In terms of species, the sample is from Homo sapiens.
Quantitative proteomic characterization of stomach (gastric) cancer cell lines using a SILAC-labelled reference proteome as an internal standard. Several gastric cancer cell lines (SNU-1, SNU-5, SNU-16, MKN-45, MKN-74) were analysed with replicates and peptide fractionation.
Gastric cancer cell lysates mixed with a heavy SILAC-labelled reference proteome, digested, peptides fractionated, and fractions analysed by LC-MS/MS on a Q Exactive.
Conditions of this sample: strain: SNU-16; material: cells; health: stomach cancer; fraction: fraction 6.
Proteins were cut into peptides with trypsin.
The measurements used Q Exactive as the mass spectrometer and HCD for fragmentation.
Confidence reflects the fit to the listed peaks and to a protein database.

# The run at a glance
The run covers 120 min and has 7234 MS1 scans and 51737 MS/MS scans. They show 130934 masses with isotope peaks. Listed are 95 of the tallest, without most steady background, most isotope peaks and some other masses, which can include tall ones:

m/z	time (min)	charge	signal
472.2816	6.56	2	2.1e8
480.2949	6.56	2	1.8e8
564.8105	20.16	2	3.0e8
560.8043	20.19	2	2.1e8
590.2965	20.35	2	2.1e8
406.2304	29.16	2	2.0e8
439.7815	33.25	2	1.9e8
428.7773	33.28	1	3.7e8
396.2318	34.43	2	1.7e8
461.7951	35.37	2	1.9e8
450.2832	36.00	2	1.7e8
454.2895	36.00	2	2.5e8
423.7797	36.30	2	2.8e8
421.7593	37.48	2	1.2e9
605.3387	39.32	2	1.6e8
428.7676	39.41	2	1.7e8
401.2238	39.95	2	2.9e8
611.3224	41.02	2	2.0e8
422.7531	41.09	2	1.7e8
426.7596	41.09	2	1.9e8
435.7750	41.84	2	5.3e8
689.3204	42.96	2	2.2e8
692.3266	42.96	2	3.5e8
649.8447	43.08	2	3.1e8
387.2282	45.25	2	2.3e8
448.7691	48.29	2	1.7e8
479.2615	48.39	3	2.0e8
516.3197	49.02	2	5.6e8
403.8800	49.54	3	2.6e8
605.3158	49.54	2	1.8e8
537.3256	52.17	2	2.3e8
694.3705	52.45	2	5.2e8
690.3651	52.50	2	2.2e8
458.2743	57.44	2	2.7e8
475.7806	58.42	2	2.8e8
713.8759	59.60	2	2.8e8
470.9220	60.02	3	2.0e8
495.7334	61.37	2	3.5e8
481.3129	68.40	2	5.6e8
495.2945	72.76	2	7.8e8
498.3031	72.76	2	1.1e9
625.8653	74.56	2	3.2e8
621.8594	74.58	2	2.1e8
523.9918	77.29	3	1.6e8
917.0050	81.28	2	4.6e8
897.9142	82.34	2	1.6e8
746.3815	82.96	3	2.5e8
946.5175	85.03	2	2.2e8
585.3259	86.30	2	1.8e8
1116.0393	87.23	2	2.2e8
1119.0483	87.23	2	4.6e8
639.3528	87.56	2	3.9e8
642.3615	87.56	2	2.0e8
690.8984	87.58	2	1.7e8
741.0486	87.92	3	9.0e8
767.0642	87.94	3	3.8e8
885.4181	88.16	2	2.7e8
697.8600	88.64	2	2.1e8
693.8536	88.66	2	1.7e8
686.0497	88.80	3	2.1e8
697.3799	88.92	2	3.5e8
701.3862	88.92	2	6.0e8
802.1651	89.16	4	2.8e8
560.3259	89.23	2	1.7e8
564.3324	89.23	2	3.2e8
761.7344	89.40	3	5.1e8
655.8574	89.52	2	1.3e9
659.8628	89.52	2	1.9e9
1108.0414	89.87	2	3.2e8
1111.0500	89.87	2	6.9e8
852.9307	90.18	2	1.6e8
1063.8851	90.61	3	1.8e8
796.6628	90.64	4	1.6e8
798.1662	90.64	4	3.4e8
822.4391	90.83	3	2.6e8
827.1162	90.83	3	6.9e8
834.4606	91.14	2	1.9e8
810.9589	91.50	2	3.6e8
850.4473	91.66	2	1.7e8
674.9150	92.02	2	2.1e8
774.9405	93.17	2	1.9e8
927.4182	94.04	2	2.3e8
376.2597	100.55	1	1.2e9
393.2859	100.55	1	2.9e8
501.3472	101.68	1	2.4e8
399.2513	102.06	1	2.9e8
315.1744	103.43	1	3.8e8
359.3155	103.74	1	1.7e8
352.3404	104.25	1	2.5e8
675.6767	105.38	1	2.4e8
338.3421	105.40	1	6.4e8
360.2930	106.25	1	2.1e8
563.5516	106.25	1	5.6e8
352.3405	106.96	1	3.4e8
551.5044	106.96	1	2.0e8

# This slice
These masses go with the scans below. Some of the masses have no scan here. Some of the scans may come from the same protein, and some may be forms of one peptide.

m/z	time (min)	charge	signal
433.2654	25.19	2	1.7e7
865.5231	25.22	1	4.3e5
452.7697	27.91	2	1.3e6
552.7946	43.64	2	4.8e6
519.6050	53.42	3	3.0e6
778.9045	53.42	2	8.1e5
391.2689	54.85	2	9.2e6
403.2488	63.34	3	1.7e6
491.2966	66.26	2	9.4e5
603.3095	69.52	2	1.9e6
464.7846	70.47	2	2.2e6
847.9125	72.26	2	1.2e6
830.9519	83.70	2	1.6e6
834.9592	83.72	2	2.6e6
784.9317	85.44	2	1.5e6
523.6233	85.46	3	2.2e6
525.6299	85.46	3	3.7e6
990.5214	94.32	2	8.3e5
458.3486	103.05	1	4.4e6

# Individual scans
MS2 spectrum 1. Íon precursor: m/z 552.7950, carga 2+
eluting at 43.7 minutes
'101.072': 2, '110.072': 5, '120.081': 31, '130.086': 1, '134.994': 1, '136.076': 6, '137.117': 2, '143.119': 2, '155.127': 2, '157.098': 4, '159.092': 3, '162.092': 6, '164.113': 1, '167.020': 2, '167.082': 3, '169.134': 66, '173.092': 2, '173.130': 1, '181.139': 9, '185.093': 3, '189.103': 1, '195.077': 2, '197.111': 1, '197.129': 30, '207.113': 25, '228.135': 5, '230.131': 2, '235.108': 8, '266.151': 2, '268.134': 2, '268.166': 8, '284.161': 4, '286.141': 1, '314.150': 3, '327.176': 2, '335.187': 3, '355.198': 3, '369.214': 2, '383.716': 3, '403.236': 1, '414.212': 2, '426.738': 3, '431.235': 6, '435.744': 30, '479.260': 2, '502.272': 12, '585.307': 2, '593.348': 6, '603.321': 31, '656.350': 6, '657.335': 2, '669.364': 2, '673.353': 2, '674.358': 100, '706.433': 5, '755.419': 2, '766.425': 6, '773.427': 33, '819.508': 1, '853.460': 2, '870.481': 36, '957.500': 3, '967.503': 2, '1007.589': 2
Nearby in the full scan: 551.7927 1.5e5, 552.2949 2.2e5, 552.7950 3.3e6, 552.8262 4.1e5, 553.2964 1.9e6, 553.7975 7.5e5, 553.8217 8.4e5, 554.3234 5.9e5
Candidates:
1) FSPVATASYR(+6) - 99%
Protein: DNA-directed RNA polymerases I and III subunit RPAC1 (POLR1C, O15160)
Matched peaks:
| m/z | ion |
|---|---|
| 181.139 | y1 |
| 773.427 | y7 |
| 870.481 | y8 |
| 435.744 | y8²⁺ |
| 479.260 | y9²⁺ |
| 235.108 | b2 |
| 431.235 | b4 |
| 502.272 | b5 |
| 603.321 | b6 |
| 674.358 | b7 |
| 164.113 | y1-NH3 |
| 327.176 | y2-NH3 |
| 414.212 | y3-NH3 |
| 657.335 | y6-NH3 |
| 755.419 | y7-H2O |
| 853.460 | y8-NH3 |
| 426.738 | y8-H2O²⁺ |
| 314.150 | b3-H2O |
| 585.307 | b6-H2O |
| 656.350 | b7-H2O |
| 207.113 | a2 |
| 403.236 | a4 |
| 157.098 | int. SP-CO |
| 167.082 | int. SP-H2O |
| 169.134 | int. PV-CO |
| 173.092 | int. AT |
| 185.093 | int. SP |
| 197.129 | int. PV |
| 266.151 | int. SPV-H2O |
| 268.166 | int. PVA |
| 284.161 | int. SPV |
| 355.198 | int. SPVA |
| 369.214 | int. PVAT |
| 120.081 | imm F |
| 136.076 | imm Y |

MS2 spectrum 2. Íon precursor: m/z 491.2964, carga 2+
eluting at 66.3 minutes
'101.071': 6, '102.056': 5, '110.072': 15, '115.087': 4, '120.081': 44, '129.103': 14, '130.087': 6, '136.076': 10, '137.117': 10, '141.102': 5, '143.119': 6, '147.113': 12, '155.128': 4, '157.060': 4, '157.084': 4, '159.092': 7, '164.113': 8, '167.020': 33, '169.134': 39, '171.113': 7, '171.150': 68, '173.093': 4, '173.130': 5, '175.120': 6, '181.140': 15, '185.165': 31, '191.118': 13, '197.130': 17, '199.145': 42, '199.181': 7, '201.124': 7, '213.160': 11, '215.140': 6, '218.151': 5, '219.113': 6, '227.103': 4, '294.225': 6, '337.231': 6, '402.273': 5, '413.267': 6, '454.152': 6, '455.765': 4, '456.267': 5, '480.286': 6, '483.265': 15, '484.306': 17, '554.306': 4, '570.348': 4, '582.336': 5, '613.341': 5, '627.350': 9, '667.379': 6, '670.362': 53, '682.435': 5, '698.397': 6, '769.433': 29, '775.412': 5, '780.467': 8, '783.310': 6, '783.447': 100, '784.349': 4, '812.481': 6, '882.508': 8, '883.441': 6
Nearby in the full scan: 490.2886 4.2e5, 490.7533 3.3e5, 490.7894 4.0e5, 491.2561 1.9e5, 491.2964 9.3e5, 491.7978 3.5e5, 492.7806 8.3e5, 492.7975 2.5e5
Candidates:
1) VVLGEFGVR(+6) - 99%
Protein: DNA-directed RNA polymerases I and III subunit RPAC1 (POLR1C, O15160)
Matched peaks:
| m/z | ion |
|---|---|
| 181.140 | y1 |
| 337.231 | y3 |
| 484.306 | y4 |
| 613.341 | y5 |
| 670.362 | y6 |
| 783.447 | y7 |
| 882.508 | y8 |
| 199.145 | b2 |
| 164.113 | y1-NH3 |
| 480.286 | b5-H2O |
| 627.350 | b6-H2O |
| 171.150 | a2 |
| 143.119 | int. LG-CO |
| 171.113 | int. LG |
| 185.165 | int. VL-CO |
| 213.160 | int. VL |
| 102.056 | imm E |
| 120.081 | imm F |

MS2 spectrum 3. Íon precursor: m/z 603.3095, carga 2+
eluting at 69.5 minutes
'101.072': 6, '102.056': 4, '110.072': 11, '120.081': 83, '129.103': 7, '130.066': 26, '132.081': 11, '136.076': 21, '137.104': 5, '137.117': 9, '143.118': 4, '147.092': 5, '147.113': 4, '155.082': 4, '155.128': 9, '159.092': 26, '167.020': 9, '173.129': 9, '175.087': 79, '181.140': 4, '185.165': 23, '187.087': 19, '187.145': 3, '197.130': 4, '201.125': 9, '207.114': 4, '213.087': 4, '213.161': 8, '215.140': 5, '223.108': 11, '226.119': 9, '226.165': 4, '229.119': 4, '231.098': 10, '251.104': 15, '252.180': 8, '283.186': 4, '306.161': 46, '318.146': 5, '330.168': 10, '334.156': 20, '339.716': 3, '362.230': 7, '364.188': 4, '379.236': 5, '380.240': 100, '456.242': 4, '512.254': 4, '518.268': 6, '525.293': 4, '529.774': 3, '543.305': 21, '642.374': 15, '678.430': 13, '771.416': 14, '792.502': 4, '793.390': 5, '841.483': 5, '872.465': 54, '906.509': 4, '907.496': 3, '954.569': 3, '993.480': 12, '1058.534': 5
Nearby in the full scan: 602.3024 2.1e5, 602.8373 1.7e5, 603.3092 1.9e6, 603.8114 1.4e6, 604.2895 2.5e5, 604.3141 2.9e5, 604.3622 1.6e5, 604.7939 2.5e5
Candidates:
1) FWTEVYPGAK(+8) - 99%
Protein: Ribosome biogenesis protein BMS1 homolog (BMS1, Q14692)
Matched peaks:
| m/z | ion |
|---|---|
| 155.128 | y1 |
| 226.165 | y2 |
| 283.186 | y3 |
| 380.240 | y4 |
| 543.305 | y5 |
| 642.374 | y6 |
| 771.416 | y7 |
| 872.465 | y8 |
| 1058.534 | y9 |
| 529.774 | y9²⁺ |
| 334.156 | b2 |
| 137.117 | y1-H2O |
| 362.230 | y4-H2O |
| 306.161 | a2 |
| 155.082 | int. PG |
| 201.125 | int. EV-CO |
| 213.087 | int. TE-H2O |
| 226.119 | int. PGA |
| 229.119 | int. EV |
| 231.098 | int. TE |
| 318.146 | int. YPG |
| 330.168 | int. TEV |
| 102.056 | imm E |
| 120.081 | imm F |
| 136.076 | imm Y |
| 159.092 | imm W |

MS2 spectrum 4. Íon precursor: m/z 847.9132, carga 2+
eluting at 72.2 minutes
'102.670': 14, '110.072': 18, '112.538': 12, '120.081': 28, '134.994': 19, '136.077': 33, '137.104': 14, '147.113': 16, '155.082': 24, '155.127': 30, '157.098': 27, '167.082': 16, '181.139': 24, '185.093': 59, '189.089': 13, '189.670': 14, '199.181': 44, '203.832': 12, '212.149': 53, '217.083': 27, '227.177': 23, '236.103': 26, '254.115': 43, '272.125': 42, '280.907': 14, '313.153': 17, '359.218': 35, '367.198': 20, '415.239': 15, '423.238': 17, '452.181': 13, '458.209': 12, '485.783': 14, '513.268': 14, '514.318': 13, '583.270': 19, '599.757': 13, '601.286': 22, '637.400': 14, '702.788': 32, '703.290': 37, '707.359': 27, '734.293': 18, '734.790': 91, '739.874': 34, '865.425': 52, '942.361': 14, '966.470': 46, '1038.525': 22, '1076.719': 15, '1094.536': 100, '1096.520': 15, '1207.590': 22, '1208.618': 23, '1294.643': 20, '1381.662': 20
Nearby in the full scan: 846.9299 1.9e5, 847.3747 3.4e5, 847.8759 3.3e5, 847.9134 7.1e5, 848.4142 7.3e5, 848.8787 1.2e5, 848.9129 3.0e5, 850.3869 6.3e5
Candidates:
1) TDPSSLGATSASFNFGK(+8) - 99%
Protein: Nuclear pore complex protein Nup50 (NUP50, Q9UKX7)
Matched peaks:
| m/z | ion |
|---|---|
| 155.127 | y1 |
| 212.149 | y2 |
| 359.218 | y3 |
| 707.359 | y6 |
| 865.425 | y8 |
| 966.470 | y9 |
| 1094.536 | y11 |
| 1294.643 | y13 |
| 1381.662 | y14 |
| 739.874 | y15²⁺ |
| 217.083 | b2 |
| 601.286 | b6 |
| 583.270 | b6-H2O |
| 189.089 | a2 |
| 254.115 | int. PSS-H2O |
| 272.125 | int. PSS |
| 513.268 | int. PSSLGA |
| 120.081 | imm F |

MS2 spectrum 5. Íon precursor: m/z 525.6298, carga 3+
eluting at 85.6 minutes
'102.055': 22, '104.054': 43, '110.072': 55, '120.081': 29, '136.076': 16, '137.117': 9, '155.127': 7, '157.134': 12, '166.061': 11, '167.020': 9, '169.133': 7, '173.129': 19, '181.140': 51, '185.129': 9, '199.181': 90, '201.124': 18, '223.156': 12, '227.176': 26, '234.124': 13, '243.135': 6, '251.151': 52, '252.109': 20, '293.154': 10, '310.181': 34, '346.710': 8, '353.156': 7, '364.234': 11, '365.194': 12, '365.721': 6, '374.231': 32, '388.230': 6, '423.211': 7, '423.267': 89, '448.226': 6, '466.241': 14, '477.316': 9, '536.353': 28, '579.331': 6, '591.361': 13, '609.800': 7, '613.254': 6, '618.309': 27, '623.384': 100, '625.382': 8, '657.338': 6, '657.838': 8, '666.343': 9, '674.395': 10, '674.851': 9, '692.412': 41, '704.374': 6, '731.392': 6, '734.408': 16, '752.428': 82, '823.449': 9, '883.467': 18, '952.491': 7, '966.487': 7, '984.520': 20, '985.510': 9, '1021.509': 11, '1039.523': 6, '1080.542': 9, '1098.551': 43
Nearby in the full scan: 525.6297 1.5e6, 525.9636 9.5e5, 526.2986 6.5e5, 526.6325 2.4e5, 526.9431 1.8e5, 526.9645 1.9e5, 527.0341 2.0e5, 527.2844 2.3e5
Candidates:
1) IILHNTMESLLER(+6) - 99%
Protein: Synaptobrevin homolog YKT6 (YKT6, O15498)
Matched peaks:
| m/z | ion |
|---|---|
| 181.140 | y1 |
| 310.181 | y2 |
| 423.267 | y3 |
| 536.353 | y4 |
| 623.384 | y5 |
| 752.428 | y6 |
| 883.467 | y7 |
| 984.520 | y8 |
| 1098.551 | y9 |
| 618.309 | y10²⁺ |
| 674.851 | y11²⁺ |
| 731.392 | y12²⁺ |
| 227.176 | b2 |
| 477.316 | b4 |
| 591.361 | b5 |
| 692.412 | b6 |
| 346.710 | b6²⁺ |
| 823.449 | b7 |
| 952.491 | b8 |
| 1039.523 | b9 |
| 293.154 | y2-NH3 |
| 734.408 | y6-H2O |
| 966.487 | y8-H2O |
| 1080.542 | y9-H2O |
| 609.800 | y10-NH3²⁺ |
| 666.343 | y11-NH3²⁺ |
| 674.395 | b6-H2O |
| 1021.509 | b9-H2O |
| 199.181 | a2 |
| 173.129 | int. SL-CO |
| 201.124 | int. SL |
| 223.156 | int. LH-CO |
| 243.135 | int. LE |
| 251.151 | int. LH |
| 252.109 | int. HN |
| 353.156 | int. HNT |
| 364.234 | int. ILH |
| 365.194 | int. LHN |
| 466.241 | int. LHNT |
| 102.055 | imm E |
| 104.054 | imm M |
| 110.072 | imm H |

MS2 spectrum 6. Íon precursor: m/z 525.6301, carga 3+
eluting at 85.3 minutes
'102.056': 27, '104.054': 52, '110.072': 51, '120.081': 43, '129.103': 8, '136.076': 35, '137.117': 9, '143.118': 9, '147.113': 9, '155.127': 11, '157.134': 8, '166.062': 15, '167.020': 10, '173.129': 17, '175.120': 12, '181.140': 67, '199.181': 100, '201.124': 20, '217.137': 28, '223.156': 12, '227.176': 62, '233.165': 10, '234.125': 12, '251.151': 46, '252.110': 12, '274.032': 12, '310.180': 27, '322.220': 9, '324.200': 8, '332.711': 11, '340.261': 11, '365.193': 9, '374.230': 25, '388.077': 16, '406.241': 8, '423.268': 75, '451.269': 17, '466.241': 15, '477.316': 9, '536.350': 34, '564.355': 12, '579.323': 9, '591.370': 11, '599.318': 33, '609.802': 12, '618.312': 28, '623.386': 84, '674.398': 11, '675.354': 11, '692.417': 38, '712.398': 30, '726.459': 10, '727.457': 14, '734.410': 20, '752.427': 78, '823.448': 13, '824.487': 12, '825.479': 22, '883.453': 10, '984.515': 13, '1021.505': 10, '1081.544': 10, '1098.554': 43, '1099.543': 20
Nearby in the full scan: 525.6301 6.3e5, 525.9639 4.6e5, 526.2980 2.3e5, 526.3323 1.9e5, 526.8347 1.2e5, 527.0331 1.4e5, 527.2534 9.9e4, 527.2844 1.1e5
The same precursor as scan 5 and at about the same time. Shared peaks include that scan's y3, y4, y5, y6, y7, y8, y9 and y10²⁺.
Candidates:
1) IILHNTMESLLER(+6) - 99%
Protein: Synaptobrevin homolog YKT6 (YKT6, O15498)
Matched peaks:
| m/z | ion |
|---|---|
| 181.140 | y1 |
| 310.180 | y2 |
| 423.268 | y3 |
| 536.350 | y4 |
| 623.386 | y5 |
| 752.427 | y6 |
| 883.453 | y7 |
| 984.515 | y8 |
| 1098.554 | y9 |
| 618.312 | y10²⁺ |
| 227.176 | b2 |
| 340.261 | b3 |
| 477.316 | b4 |
| 591.370 | b5 |
| 692.417 | b6 |
| 823.448 | b7 |
| 406.241 | y3-NH3 |
| 734.410 | y6-H2O |
| 1081.544 | y9-NH3 |
| 609.802 | y10-NH3²⁺ |
| 674.398 | b6-H2O |
| 1021.505 | b9-H2O |
| 199.181 | a2 |
| 173.129 | int. SL-CO |
| 201.124 | int. SL |
| 223.156 | int. LH-CO |
| 251.151 | int. LH |
| 252.110 | int. HN |
| 365.193 | int. LHN |
| 466.241 | int. LHNT |
| 102.056 | imm E |
| 104.054 | imm M |
| 110.072 | imm H |

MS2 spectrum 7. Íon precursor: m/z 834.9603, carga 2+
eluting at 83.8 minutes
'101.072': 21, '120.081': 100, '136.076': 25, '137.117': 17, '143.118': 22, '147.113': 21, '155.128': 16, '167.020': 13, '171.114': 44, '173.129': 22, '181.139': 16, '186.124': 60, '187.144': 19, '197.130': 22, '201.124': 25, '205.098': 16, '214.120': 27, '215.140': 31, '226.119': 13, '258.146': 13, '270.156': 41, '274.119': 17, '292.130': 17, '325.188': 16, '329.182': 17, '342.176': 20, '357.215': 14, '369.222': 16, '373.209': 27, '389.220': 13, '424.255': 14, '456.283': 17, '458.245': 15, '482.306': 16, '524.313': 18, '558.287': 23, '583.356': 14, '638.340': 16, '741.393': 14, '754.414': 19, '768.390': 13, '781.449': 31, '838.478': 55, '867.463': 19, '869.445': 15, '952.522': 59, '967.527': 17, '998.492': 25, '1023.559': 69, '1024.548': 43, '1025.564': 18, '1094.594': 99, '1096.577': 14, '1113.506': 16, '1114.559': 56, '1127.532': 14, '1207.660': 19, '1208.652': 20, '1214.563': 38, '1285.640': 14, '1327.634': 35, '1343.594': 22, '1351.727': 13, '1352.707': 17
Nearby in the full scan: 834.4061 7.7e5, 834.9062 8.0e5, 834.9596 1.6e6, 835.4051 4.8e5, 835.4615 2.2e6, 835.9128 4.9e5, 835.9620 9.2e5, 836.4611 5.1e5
Candidates:
1) VAFGSLAANGPTTLVDK(+8) - 99%
Protein: Nuclear pore complex protein Nup50 (NUP50, Q9UKX7)
Matched peaks:
| m/z | ion |
|---|---|
| 155.128 | y1 |
| 270.156 | y2 |
| 369.222 | y3 |
| 482.306 | y4 |
| 583.356 | y5 |
| 781.449 | y7 |
| 838.478 | y8 |
| 952.522 | y9 |
| 1023.559 | y10 |
| 1094.594 | y11 |
| 1207.660 | y12 |
| 1351.727 | y14 |
| 171.114 | b2 |
| 137.117 | y1-H2O |
| 741.393 | y15-NH3²⁺ |
| 143.118 | a2 |
| 258.146 | int. GSL |
| 274.119 | int. FGS-H2O |
| 292.130 | int. FGS |
| 329.182 | int. GSLA |
| 120.081 | imm F |

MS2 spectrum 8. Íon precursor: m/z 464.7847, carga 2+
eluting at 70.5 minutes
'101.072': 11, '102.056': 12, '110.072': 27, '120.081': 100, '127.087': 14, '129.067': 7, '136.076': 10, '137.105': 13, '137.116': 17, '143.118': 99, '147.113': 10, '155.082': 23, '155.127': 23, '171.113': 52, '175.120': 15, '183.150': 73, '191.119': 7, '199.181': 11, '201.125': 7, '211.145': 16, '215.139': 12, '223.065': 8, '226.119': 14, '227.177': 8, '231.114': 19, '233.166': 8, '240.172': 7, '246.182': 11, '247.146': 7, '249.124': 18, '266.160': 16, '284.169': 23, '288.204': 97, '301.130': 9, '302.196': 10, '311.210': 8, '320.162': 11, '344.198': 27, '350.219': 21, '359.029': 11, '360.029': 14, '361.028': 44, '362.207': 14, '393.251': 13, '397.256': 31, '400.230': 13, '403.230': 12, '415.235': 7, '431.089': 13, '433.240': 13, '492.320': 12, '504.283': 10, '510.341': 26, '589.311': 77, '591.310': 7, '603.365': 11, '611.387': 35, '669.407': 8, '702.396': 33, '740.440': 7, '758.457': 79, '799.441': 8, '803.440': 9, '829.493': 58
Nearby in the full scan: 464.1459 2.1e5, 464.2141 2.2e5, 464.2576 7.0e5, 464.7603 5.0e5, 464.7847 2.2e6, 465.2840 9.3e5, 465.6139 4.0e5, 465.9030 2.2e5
Candidates:
1) VAFTLLEK(+8) - 99%
Protein: Synaptobrevin homolog YKT6 (YKT6, O15498)
Matched peaks:
| m/z | ion |
|---|---|
| 155.127 | y1 |
| 284.169 | y2 |
| 397.256 | y3 |
| 510.341 | y4 |
| 611.387 | y5 |
| 758.457 | y6 |
| 829.493 | y7 |
| 171.113 | b2 |
| 137.116 | y1-H2O |
| 266.160 | y2-H2O |
| 740.440 | y6-H2O |
| 143.118 | a2 |
| 320.162 | int. AFT |
| 344.198 | int. FTL-H2O |
| 362.207 | int. FTL |
| 102.056 | imm E |
| 120.081 | imm F |

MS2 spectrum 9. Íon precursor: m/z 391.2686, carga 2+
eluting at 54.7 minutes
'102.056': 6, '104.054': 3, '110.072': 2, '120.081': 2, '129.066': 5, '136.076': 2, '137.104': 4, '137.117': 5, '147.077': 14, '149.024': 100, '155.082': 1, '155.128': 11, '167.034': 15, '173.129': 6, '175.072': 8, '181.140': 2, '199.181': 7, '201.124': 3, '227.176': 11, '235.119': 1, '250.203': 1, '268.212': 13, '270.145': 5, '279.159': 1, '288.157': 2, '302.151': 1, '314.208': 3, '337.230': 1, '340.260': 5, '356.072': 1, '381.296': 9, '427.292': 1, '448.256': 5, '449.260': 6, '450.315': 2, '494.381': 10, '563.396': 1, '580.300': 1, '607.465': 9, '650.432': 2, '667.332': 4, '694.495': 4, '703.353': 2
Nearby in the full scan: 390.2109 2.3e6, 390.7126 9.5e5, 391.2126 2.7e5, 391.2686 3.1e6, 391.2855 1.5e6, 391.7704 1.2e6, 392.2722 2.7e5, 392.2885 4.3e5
Candidates:
1) SSLIILK(+8) - 80%
2) SSILIIK(+8) - 10%
3) SSLIIIK(+8) - 10%
The I/L forms fit the peaks equally well.
Protein: Titin (TTN, Q8WZ42) (or a close relative)
Matched peaks, taking the likeliest candidate:
| m/z | ion |
|---|---|
| 155.128 | y1 |
| 268.212 | y2 |
| 381.296 | y3 |
| 494.381 | y4 |
| 607.465 | y5 |
| 694.495 | y6 |
| 175.072 | b2 |
| 288.157 | b3 |
| 137.117 | y1-H2O |
| 250.203 | y2-H2O |
| 270.145 | b3-H2O |
| 147.077 | a2 |
| 314.208 | int. SLI |
| 340.260 | int. LII |
| 427.292 | int. SLII |

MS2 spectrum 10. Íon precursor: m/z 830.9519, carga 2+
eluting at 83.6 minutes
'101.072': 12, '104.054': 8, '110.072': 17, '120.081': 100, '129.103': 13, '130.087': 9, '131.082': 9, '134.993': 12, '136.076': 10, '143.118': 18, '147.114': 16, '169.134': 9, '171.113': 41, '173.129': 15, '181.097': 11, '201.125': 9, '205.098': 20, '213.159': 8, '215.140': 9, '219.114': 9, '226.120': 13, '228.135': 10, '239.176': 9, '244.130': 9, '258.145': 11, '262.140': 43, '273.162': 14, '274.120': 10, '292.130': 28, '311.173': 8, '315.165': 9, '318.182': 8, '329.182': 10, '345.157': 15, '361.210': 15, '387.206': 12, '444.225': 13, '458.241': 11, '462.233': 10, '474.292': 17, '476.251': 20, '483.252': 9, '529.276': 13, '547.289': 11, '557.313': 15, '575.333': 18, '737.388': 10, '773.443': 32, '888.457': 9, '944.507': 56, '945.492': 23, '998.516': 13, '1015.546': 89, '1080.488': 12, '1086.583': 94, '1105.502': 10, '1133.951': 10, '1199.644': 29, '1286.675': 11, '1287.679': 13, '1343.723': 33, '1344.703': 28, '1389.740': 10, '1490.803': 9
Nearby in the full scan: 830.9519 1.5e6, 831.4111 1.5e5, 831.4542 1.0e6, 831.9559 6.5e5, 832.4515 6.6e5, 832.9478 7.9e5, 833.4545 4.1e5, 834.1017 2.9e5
Compared with scan 7, the neutral mass is about 8.02 Da lighter. Shared peaks include that scan's b2. Moved by the same mass: that scan's y1 to 147.114, y2 to 262.140, y3 to 361.210, y4 to 474.292, y5 to 575.333.
Candidates:
1) VAFGSLAANGPTTLVDK - 99%
Protein: Nuclear pore complex protein Nup50 (NUP50, Q9UKX7)
Matched peaks:
| m/z | ion |
|---|---|
| 147.114 | y1 |
| 262.140 | y2 |
| 361.210 | y3 |
| 474.292 | y4 |
| 575.333 | y5 |
| 773.443 | y7 |
| 944.507 | y9 |
| 1015.546 | y10 |
| 1086.583 | y11 |
| 1199.644 | y12 |
| 1286.675 | y13 |
| 1343.723 | y14 |
| 1490.803 | y15 |
| 171.113 | b2 |
| 318.182 | b3 |
| 462.233 | b5 |
| 888.457 | b10 |
| 129.103 | y1-H2O |
| 130.087 | y1-NH3 |
| 244.130 | y2-H2O |
| 998.516 | y10-NH3 |
| 737.388 | y15-NH3²⁺ |
| 444.225 | b5-H2O |
| 557.313 | b6-H2O |
| 143.118 | a2 |
| 173.129 | int. SL-CO |
| 201.125 | int. SL |
| 205.098 | int. FG |
| 213.159 | int. LV |
| 215.140 | int. TL |
| 219.114 | int. AF |
| 258.145 | int. GSL |
| 274.120 | int. FGS-H2O |
| 292.130 | int. FGS |
| 329.182 | int. GSLA |
| 120.081 | imm F |
| 1287.679 | y13 M+1 |

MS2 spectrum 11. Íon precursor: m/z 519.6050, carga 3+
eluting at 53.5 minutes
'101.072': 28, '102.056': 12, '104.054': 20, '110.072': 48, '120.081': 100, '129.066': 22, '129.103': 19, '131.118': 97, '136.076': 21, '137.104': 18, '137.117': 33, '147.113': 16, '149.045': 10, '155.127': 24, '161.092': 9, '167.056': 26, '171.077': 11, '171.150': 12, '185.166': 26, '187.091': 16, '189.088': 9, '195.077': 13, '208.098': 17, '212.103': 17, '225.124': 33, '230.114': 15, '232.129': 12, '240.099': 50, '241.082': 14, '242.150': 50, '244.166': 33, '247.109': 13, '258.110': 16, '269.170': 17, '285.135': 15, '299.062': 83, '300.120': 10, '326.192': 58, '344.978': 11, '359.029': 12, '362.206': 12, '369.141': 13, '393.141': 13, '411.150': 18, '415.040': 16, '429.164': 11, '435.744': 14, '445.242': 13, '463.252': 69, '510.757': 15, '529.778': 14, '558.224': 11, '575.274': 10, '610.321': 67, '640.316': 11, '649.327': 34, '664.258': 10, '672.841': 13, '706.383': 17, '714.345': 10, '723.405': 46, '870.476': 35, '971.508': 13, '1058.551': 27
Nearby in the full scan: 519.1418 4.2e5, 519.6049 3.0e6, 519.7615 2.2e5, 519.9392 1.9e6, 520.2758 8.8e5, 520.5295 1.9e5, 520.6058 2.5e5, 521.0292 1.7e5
Candidates:
1) LQQESTFLFHGNK(+8) - 99%
Protein: Nuclear pore complex protein Nup50 (NUP50, Q9UKX7)
Matched peaks:
| m/z | ion |
|---|---|
| 155.127 | y1 |
| 269.170 | y2 |
| 326.192 | y3 |
| 463.252 | y4 |
| 232.129 | y4²⁺ |
| 610.321 | y5 |
| 723.405 | y6 |
| 362.206 | y6²⁺ |
| 870.476 | y7 |
| 435.744 | y7²⁺ |
| 1058.551 | y9 |
| 529.778 | y9²⁺ |
| 242.150 | b2 |
| 137.117 | y1-H2O |
| 445.242 | y4-H2O |
| 706.383 | y6-NH3 |
| 649.327 | y11-H2O²⁺ |
| 225.124 | b2-NH3 |
| 161.092 | int. ST-CO |
| 171.077 | int. ST-H2O |
| 189.088 | int. ST |
| 230.114 | int. QE-CO |
| 240.099 | int. QE-H2O |
| 258.110 | int. QE |
| 285.135 | int. FH |
| 101.072 | imm Q |
| 102.056 | imm E |
| 110.072 | imm H |
| 120.081 | imm F |

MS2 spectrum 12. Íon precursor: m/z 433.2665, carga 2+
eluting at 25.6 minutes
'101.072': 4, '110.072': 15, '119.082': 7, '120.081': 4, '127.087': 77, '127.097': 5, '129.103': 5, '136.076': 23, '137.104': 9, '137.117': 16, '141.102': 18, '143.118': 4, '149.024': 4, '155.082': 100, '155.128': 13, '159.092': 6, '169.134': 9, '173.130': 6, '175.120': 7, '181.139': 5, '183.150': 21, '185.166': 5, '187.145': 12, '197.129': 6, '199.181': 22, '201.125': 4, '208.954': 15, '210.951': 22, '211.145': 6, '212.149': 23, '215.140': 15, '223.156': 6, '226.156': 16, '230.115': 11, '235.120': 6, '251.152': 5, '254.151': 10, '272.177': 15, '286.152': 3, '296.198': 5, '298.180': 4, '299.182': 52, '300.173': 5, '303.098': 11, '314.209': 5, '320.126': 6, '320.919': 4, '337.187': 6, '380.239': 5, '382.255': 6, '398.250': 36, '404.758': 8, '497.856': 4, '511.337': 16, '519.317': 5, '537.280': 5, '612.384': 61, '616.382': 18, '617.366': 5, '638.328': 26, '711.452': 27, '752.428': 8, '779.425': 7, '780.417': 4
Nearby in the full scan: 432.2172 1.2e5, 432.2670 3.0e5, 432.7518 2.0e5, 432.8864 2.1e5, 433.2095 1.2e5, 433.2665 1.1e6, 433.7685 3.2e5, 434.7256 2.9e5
Candidates:
1) GPVTIVSGK(+8) - 99%
Protein: Ribosome biogenesis protein BMS1 homolog (BMS1, Q14692)
Matched peaks:
| m/z | ion |
|---|---|
| 155.128 | y1 |
| 212.149 | y2 |
| 299.182 | y3 |
| 398.250 | y4 |
| 511.337 | y5 |
| 612.384 | y6 |
| 711.452 | y7 |
| 404.758 | y8²⁺ |
| 155.082 | b2 |
| 254.151 | b3 |
| 137.117 | y1-H2O |
| 380.239 | y4-H2O |
| 298.180 | y6-NH3²⁺ |
| 337.187 | b4-H2O |
| 127.087 | a2 |
| 226.156 | a3 |
| 169.134 | int. PV-CO |
| 173.130 | int. VT-CO |
| 187.145 | int. TI-CO |
| 197.129 | int. PV |
| 201.125 | int. VT |
| 215.140 | int. TI |
| 296.198 | int. VTI-H2O |
| 314.209 | int. VTI |

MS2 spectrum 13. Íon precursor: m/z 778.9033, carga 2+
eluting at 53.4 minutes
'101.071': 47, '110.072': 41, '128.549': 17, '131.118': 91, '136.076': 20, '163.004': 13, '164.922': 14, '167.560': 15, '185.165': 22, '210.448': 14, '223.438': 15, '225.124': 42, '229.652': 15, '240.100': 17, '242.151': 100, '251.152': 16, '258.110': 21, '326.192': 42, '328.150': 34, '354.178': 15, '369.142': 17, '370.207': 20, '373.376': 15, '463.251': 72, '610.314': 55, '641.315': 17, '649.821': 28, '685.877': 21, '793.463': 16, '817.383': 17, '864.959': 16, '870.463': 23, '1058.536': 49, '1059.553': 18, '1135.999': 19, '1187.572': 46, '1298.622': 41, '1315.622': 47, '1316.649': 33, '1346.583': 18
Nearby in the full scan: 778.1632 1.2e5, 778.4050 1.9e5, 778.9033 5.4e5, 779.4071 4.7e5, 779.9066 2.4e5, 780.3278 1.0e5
Same neutral mass as scan 11, in a different charge state and at about the same time. Recurring here: that scan's b2, y3, y4, y5, y7 and y9.
Candidates:
1) LQQESTFLFHGNK(+8) - 99%
Protein: Nuclear pore complex protein Nup50 (NUP50, Q9UKX7)
Matched peaks:
| m/z | ion |
|---|---|
| 326.192 | y3 |
| 463.251 | y4 |
| 610.314 | y5 |
| 870.463 | y7 |
| 1058.536 | y9 |
| 1187.572 | y10 |
| 1315.622 | y11 |
| 242.151 | b2 |
| 370.207 | b3 |
| 1298.622 | y11-NH3 |
| 649.821 | y11-NH3²⁺ |
| 225.124 | b2-NH3 |
| 817.383 | b7-NH3 |
| 101.071 | imm Q |
| 110.072 | imm H |

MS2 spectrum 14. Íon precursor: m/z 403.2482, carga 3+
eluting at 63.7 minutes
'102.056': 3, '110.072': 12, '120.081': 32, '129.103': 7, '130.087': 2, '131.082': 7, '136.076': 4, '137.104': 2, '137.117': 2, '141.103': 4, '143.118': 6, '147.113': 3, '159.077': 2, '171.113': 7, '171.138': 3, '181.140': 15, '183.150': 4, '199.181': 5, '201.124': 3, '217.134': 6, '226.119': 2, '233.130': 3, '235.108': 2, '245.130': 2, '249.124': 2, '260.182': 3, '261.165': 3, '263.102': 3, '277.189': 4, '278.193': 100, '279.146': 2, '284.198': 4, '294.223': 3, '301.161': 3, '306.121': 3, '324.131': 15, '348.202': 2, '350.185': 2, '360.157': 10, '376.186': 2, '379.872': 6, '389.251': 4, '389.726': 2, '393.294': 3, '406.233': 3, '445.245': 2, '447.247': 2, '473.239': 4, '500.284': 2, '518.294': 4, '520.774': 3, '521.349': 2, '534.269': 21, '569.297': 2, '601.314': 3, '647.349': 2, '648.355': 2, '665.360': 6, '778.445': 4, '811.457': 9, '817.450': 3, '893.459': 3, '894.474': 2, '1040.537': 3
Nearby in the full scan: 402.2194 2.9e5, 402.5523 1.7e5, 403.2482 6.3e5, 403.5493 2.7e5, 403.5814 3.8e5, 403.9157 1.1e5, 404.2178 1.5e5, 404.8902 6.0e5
Candidates:
1) LGLIPIHADPR(+6) - 99%
Protein: DNA-directed RNA polymerases I and III subunit RPAC1 (POLR1C, O15160)
Matched peaks:
| m/z | ion |
|---|---|
| 181.140 | y1 |
| 278.193 | y2 |
| 601.314 | y5 |
| 301.161 | y5²⁺ |
| 811.457 | y7 |
| 406.233 | y7²⁺ |
| 171.113 | b2 |
| 284.198 | b3 |
| 260.182 | y2-H2O |
| 261.165 | y2-NH3 |
| 143.118 | a2 |
| 324.131 | int. HAD |
| 348.202 | int. PIH |
| 534.269 | int. PIHAD |
| 110.072 | imm H |

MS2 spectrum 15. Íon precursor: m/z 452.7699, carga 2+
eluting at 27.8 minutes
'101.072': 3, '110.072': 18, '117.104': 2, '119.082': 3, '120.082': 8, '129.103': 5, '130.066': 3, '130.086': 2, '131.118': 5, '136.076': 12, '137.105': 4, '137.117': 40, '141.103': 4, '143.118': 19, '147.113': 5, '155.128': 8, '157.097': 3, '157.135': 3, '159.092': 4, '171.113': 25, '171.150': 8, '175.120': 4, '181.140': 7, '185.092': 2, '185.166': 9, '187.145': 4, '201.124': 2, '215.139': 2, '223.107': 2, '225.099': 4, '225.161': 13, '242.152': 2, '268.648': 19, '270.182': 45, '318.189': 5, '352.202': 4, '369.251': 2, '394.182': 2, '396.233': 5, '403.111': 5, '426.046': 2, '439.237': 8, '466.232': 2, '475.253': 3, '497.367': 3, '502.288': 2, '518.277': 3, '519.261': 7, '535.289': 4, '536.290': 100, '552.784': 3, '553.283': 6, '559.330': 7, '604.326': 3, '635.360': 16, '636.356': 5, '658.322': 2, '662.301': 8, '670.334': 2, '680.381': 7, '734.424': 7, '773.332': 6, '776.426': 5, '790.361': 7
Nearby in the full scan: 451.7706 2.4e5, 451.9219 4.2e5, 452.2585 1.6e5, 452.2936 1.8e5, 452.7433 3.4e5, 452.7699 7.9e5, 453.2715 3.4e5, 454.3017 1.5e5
Candidates:
1) GLVVPSGGGR(+6) - 99%
Protein: Nuclear pore complex protein Nup50 (NUP50, Q9UKX7)
Matched peaks:
| m/z | ion |
|---|---|
| 181.140 | y1 |
| 352.202 | y4 |
| 439.237 | y5 |
| 536.290 | y6 |
| 268.648 | y6²⁺ |
| 635.360 | y7 |
| 734.424 | y8 |
| 171.113 | b2 |
| 270.182 | b3 |
| 369.251 | b4 |
| 518.277 | y6-H2O |
| 519.261 | y6-NH3 |
| 143.118 | a2 |
| 157.097 | int. PS-CO |
| 185.092 | int. PS |

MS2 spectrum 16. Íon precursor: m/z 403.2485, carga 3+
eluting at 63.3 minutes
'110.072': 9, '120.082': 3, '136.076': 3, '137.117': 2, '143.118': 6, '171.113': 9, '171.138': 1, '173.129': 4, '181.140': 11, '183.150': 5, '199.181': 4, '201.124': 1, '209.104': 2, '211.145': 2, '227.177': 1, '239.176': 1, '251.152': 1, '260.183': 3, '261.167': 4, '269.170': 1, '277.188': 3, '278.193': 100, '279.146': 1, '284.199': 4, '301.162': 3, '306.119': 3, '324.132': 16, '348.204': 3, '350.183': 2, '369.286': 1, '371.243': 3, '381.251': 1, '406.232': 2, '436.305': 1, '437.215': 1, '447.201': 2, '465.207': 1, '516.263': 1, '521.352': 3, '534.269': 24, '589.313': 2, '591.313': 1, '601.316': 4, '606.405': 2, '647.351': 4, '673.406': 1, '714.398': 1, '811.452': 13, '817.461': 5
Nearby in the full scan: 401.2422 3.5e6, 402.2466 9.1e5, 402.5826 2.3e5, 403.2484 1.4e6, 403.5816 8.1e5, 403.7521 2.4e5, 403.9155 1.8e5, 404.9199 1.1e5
Same precursor as scan 14 and at about the same time. Recurring here: scan 14's b2, b3, y1, y2, y5, y5²⁺, y7 and y7²⁺.
Candidates:
1) LGLIPIHADPR(+6) - 99%
Protein: DNA-directed RNA polymerases I and III subunit RPAC1 (POLR1C, O15160)
Matched peaks:
| m/z | ion |
|---|---|
| 181.140 | y1 |
| 278.193 | y2 |
| 601.316 | y5 |
| 301.162 | y5²⁺ |
| 714.398 | y6 |
| 811.452 | y7 |
| 406.232 | y7²⁺ |
| 171.113 | b2 |
| 284.199 | b3 |
| 260.183 | y2-H2O |
| 261.167 | y2-NH3 |
| 143.118 | a2 |
| 183.150 | int. IP-CO |
| 199.181 | int. LI-CO |
| 209.104 | int. HA |
| 211.145 | int. IP |
| 227.177 | int. LI |
| 251.152 | int. IH |
| 324.132 | int. HAD |
| 348.204 | int. PIH |
| 381.251 | int. GLIP |
| 437.215 | int. IHAD |
| 534.269 | int. PIHAD |
| 110.072 | imm H |

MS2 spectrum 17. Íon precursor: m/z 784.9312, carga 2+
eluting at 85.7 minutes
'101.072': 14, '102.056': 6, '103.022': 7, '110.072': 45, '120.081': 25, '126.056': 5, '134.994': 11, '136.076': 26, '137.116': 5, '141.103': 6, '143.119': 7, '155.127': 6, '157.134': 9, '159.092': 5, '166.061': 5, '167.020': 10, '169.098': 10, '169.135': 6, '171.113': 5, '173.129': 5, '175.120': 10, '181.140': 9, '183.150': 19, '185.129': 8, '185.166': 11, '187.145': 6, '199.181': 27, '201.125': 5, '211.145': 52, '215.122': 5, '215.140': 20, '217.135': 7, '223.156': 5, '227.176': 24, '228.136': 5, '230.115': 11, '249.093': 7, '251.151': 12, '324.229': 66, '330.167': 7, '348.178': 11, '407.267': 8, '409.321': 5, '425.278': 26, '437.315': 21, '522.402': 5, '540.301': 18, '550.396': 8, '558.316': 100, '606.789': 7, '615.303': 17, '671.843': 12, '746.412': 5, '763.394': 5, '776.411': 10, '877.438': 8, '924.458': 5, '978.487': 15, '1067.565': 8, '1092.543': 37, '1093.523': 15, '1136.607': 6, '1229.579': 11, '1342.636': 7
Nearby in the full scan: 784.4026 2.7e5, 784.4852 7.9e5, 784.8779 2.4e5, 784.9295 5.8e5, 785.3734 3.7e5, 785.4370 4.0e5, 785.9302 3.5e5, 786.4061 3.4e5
Compared with scan 5, this peptide measures about 6.02 Da lighter. Recurring here: that scan's b2. Moved by the same mass: scan 5's y1 to 175.120, y6 to 746.412, y7 to 877.438, y8 to 978.487, y9 to 1092.543.
Candidates:
1) IILHNTMESLLER - 99%
Protein: Synaptobrevin homolog YKT6 (YKT6, O15498)
Matched peaks:
| m/z | ion |
|---|---|
| 175.120 | y1 |
| 746.412 | y6 |
| 877.438 | y7 |
| 978.487 | y8 |
| 1092.543 | y9 |
| 1229.579 | y10 |
| 615.303 | y10²⁺ |
| 671.843 | y11²⁺ |
| 227.176 | b2 |
| 606.789 | y10-NH3²⁺ |
| 199.181 | a2 |
| 776.411 | parent-NH3²⁺ |
| 330.167 | int. ESL |
| 102.056 | imm E |
| 110.072 | imm H |

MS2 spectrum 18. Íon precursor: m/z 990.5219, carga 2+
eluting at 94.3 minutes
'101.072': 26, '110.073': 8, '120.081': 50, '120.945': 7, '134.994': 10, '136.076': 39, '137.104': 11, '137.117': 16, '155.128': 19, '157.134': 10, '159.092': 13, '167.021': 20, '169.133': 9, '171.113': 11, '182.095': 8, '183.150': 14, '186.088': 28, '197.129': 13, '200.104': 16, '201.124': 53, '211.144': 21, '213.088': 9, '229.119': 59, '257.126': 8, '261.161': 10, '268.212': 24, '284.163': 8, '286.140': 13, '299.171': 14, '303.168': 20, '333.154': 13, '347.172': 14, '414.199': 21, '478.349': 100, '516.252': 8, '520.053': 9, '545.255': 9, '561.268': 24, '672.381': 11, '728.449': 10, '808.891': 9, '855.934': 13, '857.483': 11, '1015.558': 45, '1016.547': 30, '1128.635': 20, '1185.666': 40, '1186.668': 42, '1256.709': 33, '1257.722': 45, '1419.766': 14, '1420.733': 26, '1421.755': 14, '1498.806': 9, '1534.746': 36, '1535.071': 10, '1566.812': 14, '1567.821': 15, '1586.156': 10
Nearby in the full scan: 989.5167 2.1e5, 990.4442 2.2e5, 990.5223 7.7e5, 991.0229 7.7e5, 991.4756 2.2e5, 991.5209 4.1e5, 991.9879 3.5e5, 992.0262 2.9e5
Candidates:
1) DLGQFYAGLSAESYPIIK(+8) - 99%
Protein: EPM2A-interacting protein 1 (EPM2AIP1, Q7L775)
Matched peaks:
| m/z | ion |
|---|---|
| 155.128 | y1 |
| 268.212 | y2 |
| 478.349 | y4 |
| 728.449 | y6 |
| 857.483 | y7 |
| 1015.558 | y9 |
| 1128.635 | y10 |
| 1185.666 | y11 |
| 1256.709 | y12 |
| 1419.766 | y13 |
| 229.119 | b2 |
| 286.140 | b3 |
| 414.199 | b4 |
| 561.268 | b5 |
| 137.117 | y1-H2O |
| 201.124 | a2 |
| 171.113 | int. LG |
| 183.150 | int. PI-CO |
| 186.088 | int. GQ |
| 211.144 | int. PI |
| 299.171 | int. LGQ |
| 333.154 | int. GQF |
| 101.072 | imm Q |
| 120.081 | imm F |
| 136.076 | imm Y |
| 1186.668 | y11 M+1 |
| 1257.722 | y12 M+1 |

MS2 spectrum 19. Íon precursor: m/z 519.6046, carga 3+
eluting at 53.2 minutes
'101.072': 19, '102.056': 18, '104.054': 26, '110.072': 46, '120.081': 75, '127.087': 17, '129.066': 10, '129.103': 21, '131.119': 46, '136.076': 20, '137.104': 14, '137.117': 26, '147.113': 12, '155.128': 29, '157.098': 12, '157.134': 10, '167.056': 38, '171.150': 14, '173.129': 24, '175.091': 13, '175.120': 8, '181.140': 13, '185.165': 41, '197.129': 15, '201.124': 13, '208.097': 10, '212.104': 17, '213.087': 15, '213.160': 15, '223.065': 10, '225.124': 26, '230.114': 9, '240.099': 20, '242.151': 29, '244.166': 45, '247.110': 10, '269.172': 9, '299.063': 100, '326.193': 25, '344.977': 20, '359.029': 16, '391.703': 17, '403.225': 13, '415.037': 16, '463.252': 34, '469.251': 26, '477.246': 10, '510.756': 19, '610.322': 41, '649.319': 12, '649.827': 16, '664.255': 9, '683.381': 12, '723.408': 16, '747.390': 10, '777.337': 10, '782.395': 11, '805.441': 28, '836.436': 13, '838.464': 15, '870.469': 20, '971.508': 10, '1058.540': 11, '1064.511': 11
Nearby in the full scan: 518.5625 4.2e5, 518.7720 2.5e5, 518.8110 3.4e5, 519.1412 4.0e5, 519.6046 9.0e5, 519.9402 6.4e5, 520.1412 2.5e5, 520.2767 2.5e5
Same neutral mass as scan 13, at another charge and at about the same time. Shared peaks include scan 13's b2, y3, y4, y5 and y7.
Candidates:
1) LQQESTFLFHGNK(+8) - 99%
Protein: Nuclear pore complex protein Nup50 (NUP50, Q9UKX7)
Matched peaks:
| m/z | ion |
|---|---|
| 155.128 | y1 |
| 269.172 | y2 |
| 326.193 | y3 |
| 463.252 | y4 |
| 610.322 | y5 |
| 723.408 | y6 |
| 870.469 | y7 |
| 242.151 | b2 |
| 137.117 | y1-H2O |
| 649.319 | y11-H2O²⁺ |
| 649.827 | y11-NH3²⁺ |
| 225.124 | b2-NH3 |
| 101.072 | imm Q |
| 102.056 | imm E |
| 110.072 | imm H |
| 120.081 | imm F |

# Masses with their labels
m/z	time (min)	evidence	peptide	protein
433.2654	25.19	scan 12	GPVTIVSGK(+8)	BMS1
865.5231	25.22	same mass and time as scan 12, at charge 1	GPVTIVSGK(+8)	BMS1
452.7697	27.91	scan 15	GLVVPSGGGR(+6)	NUP50
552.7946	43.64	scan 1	FSPVATASYR(+6)	POLR1C
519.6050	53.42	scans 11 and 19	LQQESTFLFHGNK(+8)	NUP50
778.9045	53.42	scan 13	LQQESTFLFHGNK(+8)	NUP50
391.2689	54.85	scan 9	SSLIILK(+8) (I or L uncertain)	TTN (or a close relative)
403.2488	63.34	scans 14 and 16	LGLIPIHADPR(+6)	POLR1C
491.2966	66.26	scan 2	VVLGEFGVR(+6)	POLR1C
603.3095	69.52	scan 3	FWTEVYPGAK(+8)	BMS1
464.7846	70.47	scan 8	VAFTLLEK(+8)	YKT6
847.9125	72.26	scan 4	TDPSSLGATSASFNFGK(+8)	NUP50
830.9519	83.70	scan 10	VAFGSLAANGPTTLVDK	NUP50
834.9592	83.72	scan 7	VAFGSLAANGPTTLVDK(+8)	NUP50
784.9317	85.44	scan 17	IILHNTMESLLER	YKT6
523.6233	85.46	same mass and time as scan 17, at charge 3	IILHNTMESLLER	YKT6
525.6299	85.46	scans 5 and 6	IILHNTMESLLER(+6)	YKT6
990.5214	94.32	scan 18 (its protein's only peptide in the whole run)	DLGQFYAGLSAESYPIIK(+8)	EPM2AIP1 (rests on one peptide)
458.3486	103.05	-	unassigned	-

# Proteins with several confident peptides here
- Scans 1, 2, 14 and 16: 3 peptides of DNA-directed RNA polymerases I and III subunit RPAC1 (POLR1C, O15160). These scans cover residues 14-22, 110-120 and 225-234 of its 346 residues.
- Scans 3 and 12: 2 peptides of Ribosome biogenesis protein BMS1 homolog (BMS1, Q14692). These scans cover residues 116-124 and 206-215 of its 1282 residues.
- Scans 4, 7, 10, 11, 13, 15 and 19: 4 peptides of Nuclear pore complex protein Nup50 (NUP50, Q9UKX7). These scans cover residues 63-72, 111-127, 230-242 and 259-275 of its 468 residues.
- Scans 5, 6, 8 and 17: 2 peptides of Synaptobrevin homolog YKT6 (YKT6, O15498). These scans cover residues 89-96 and 151-163 of its 198 residues.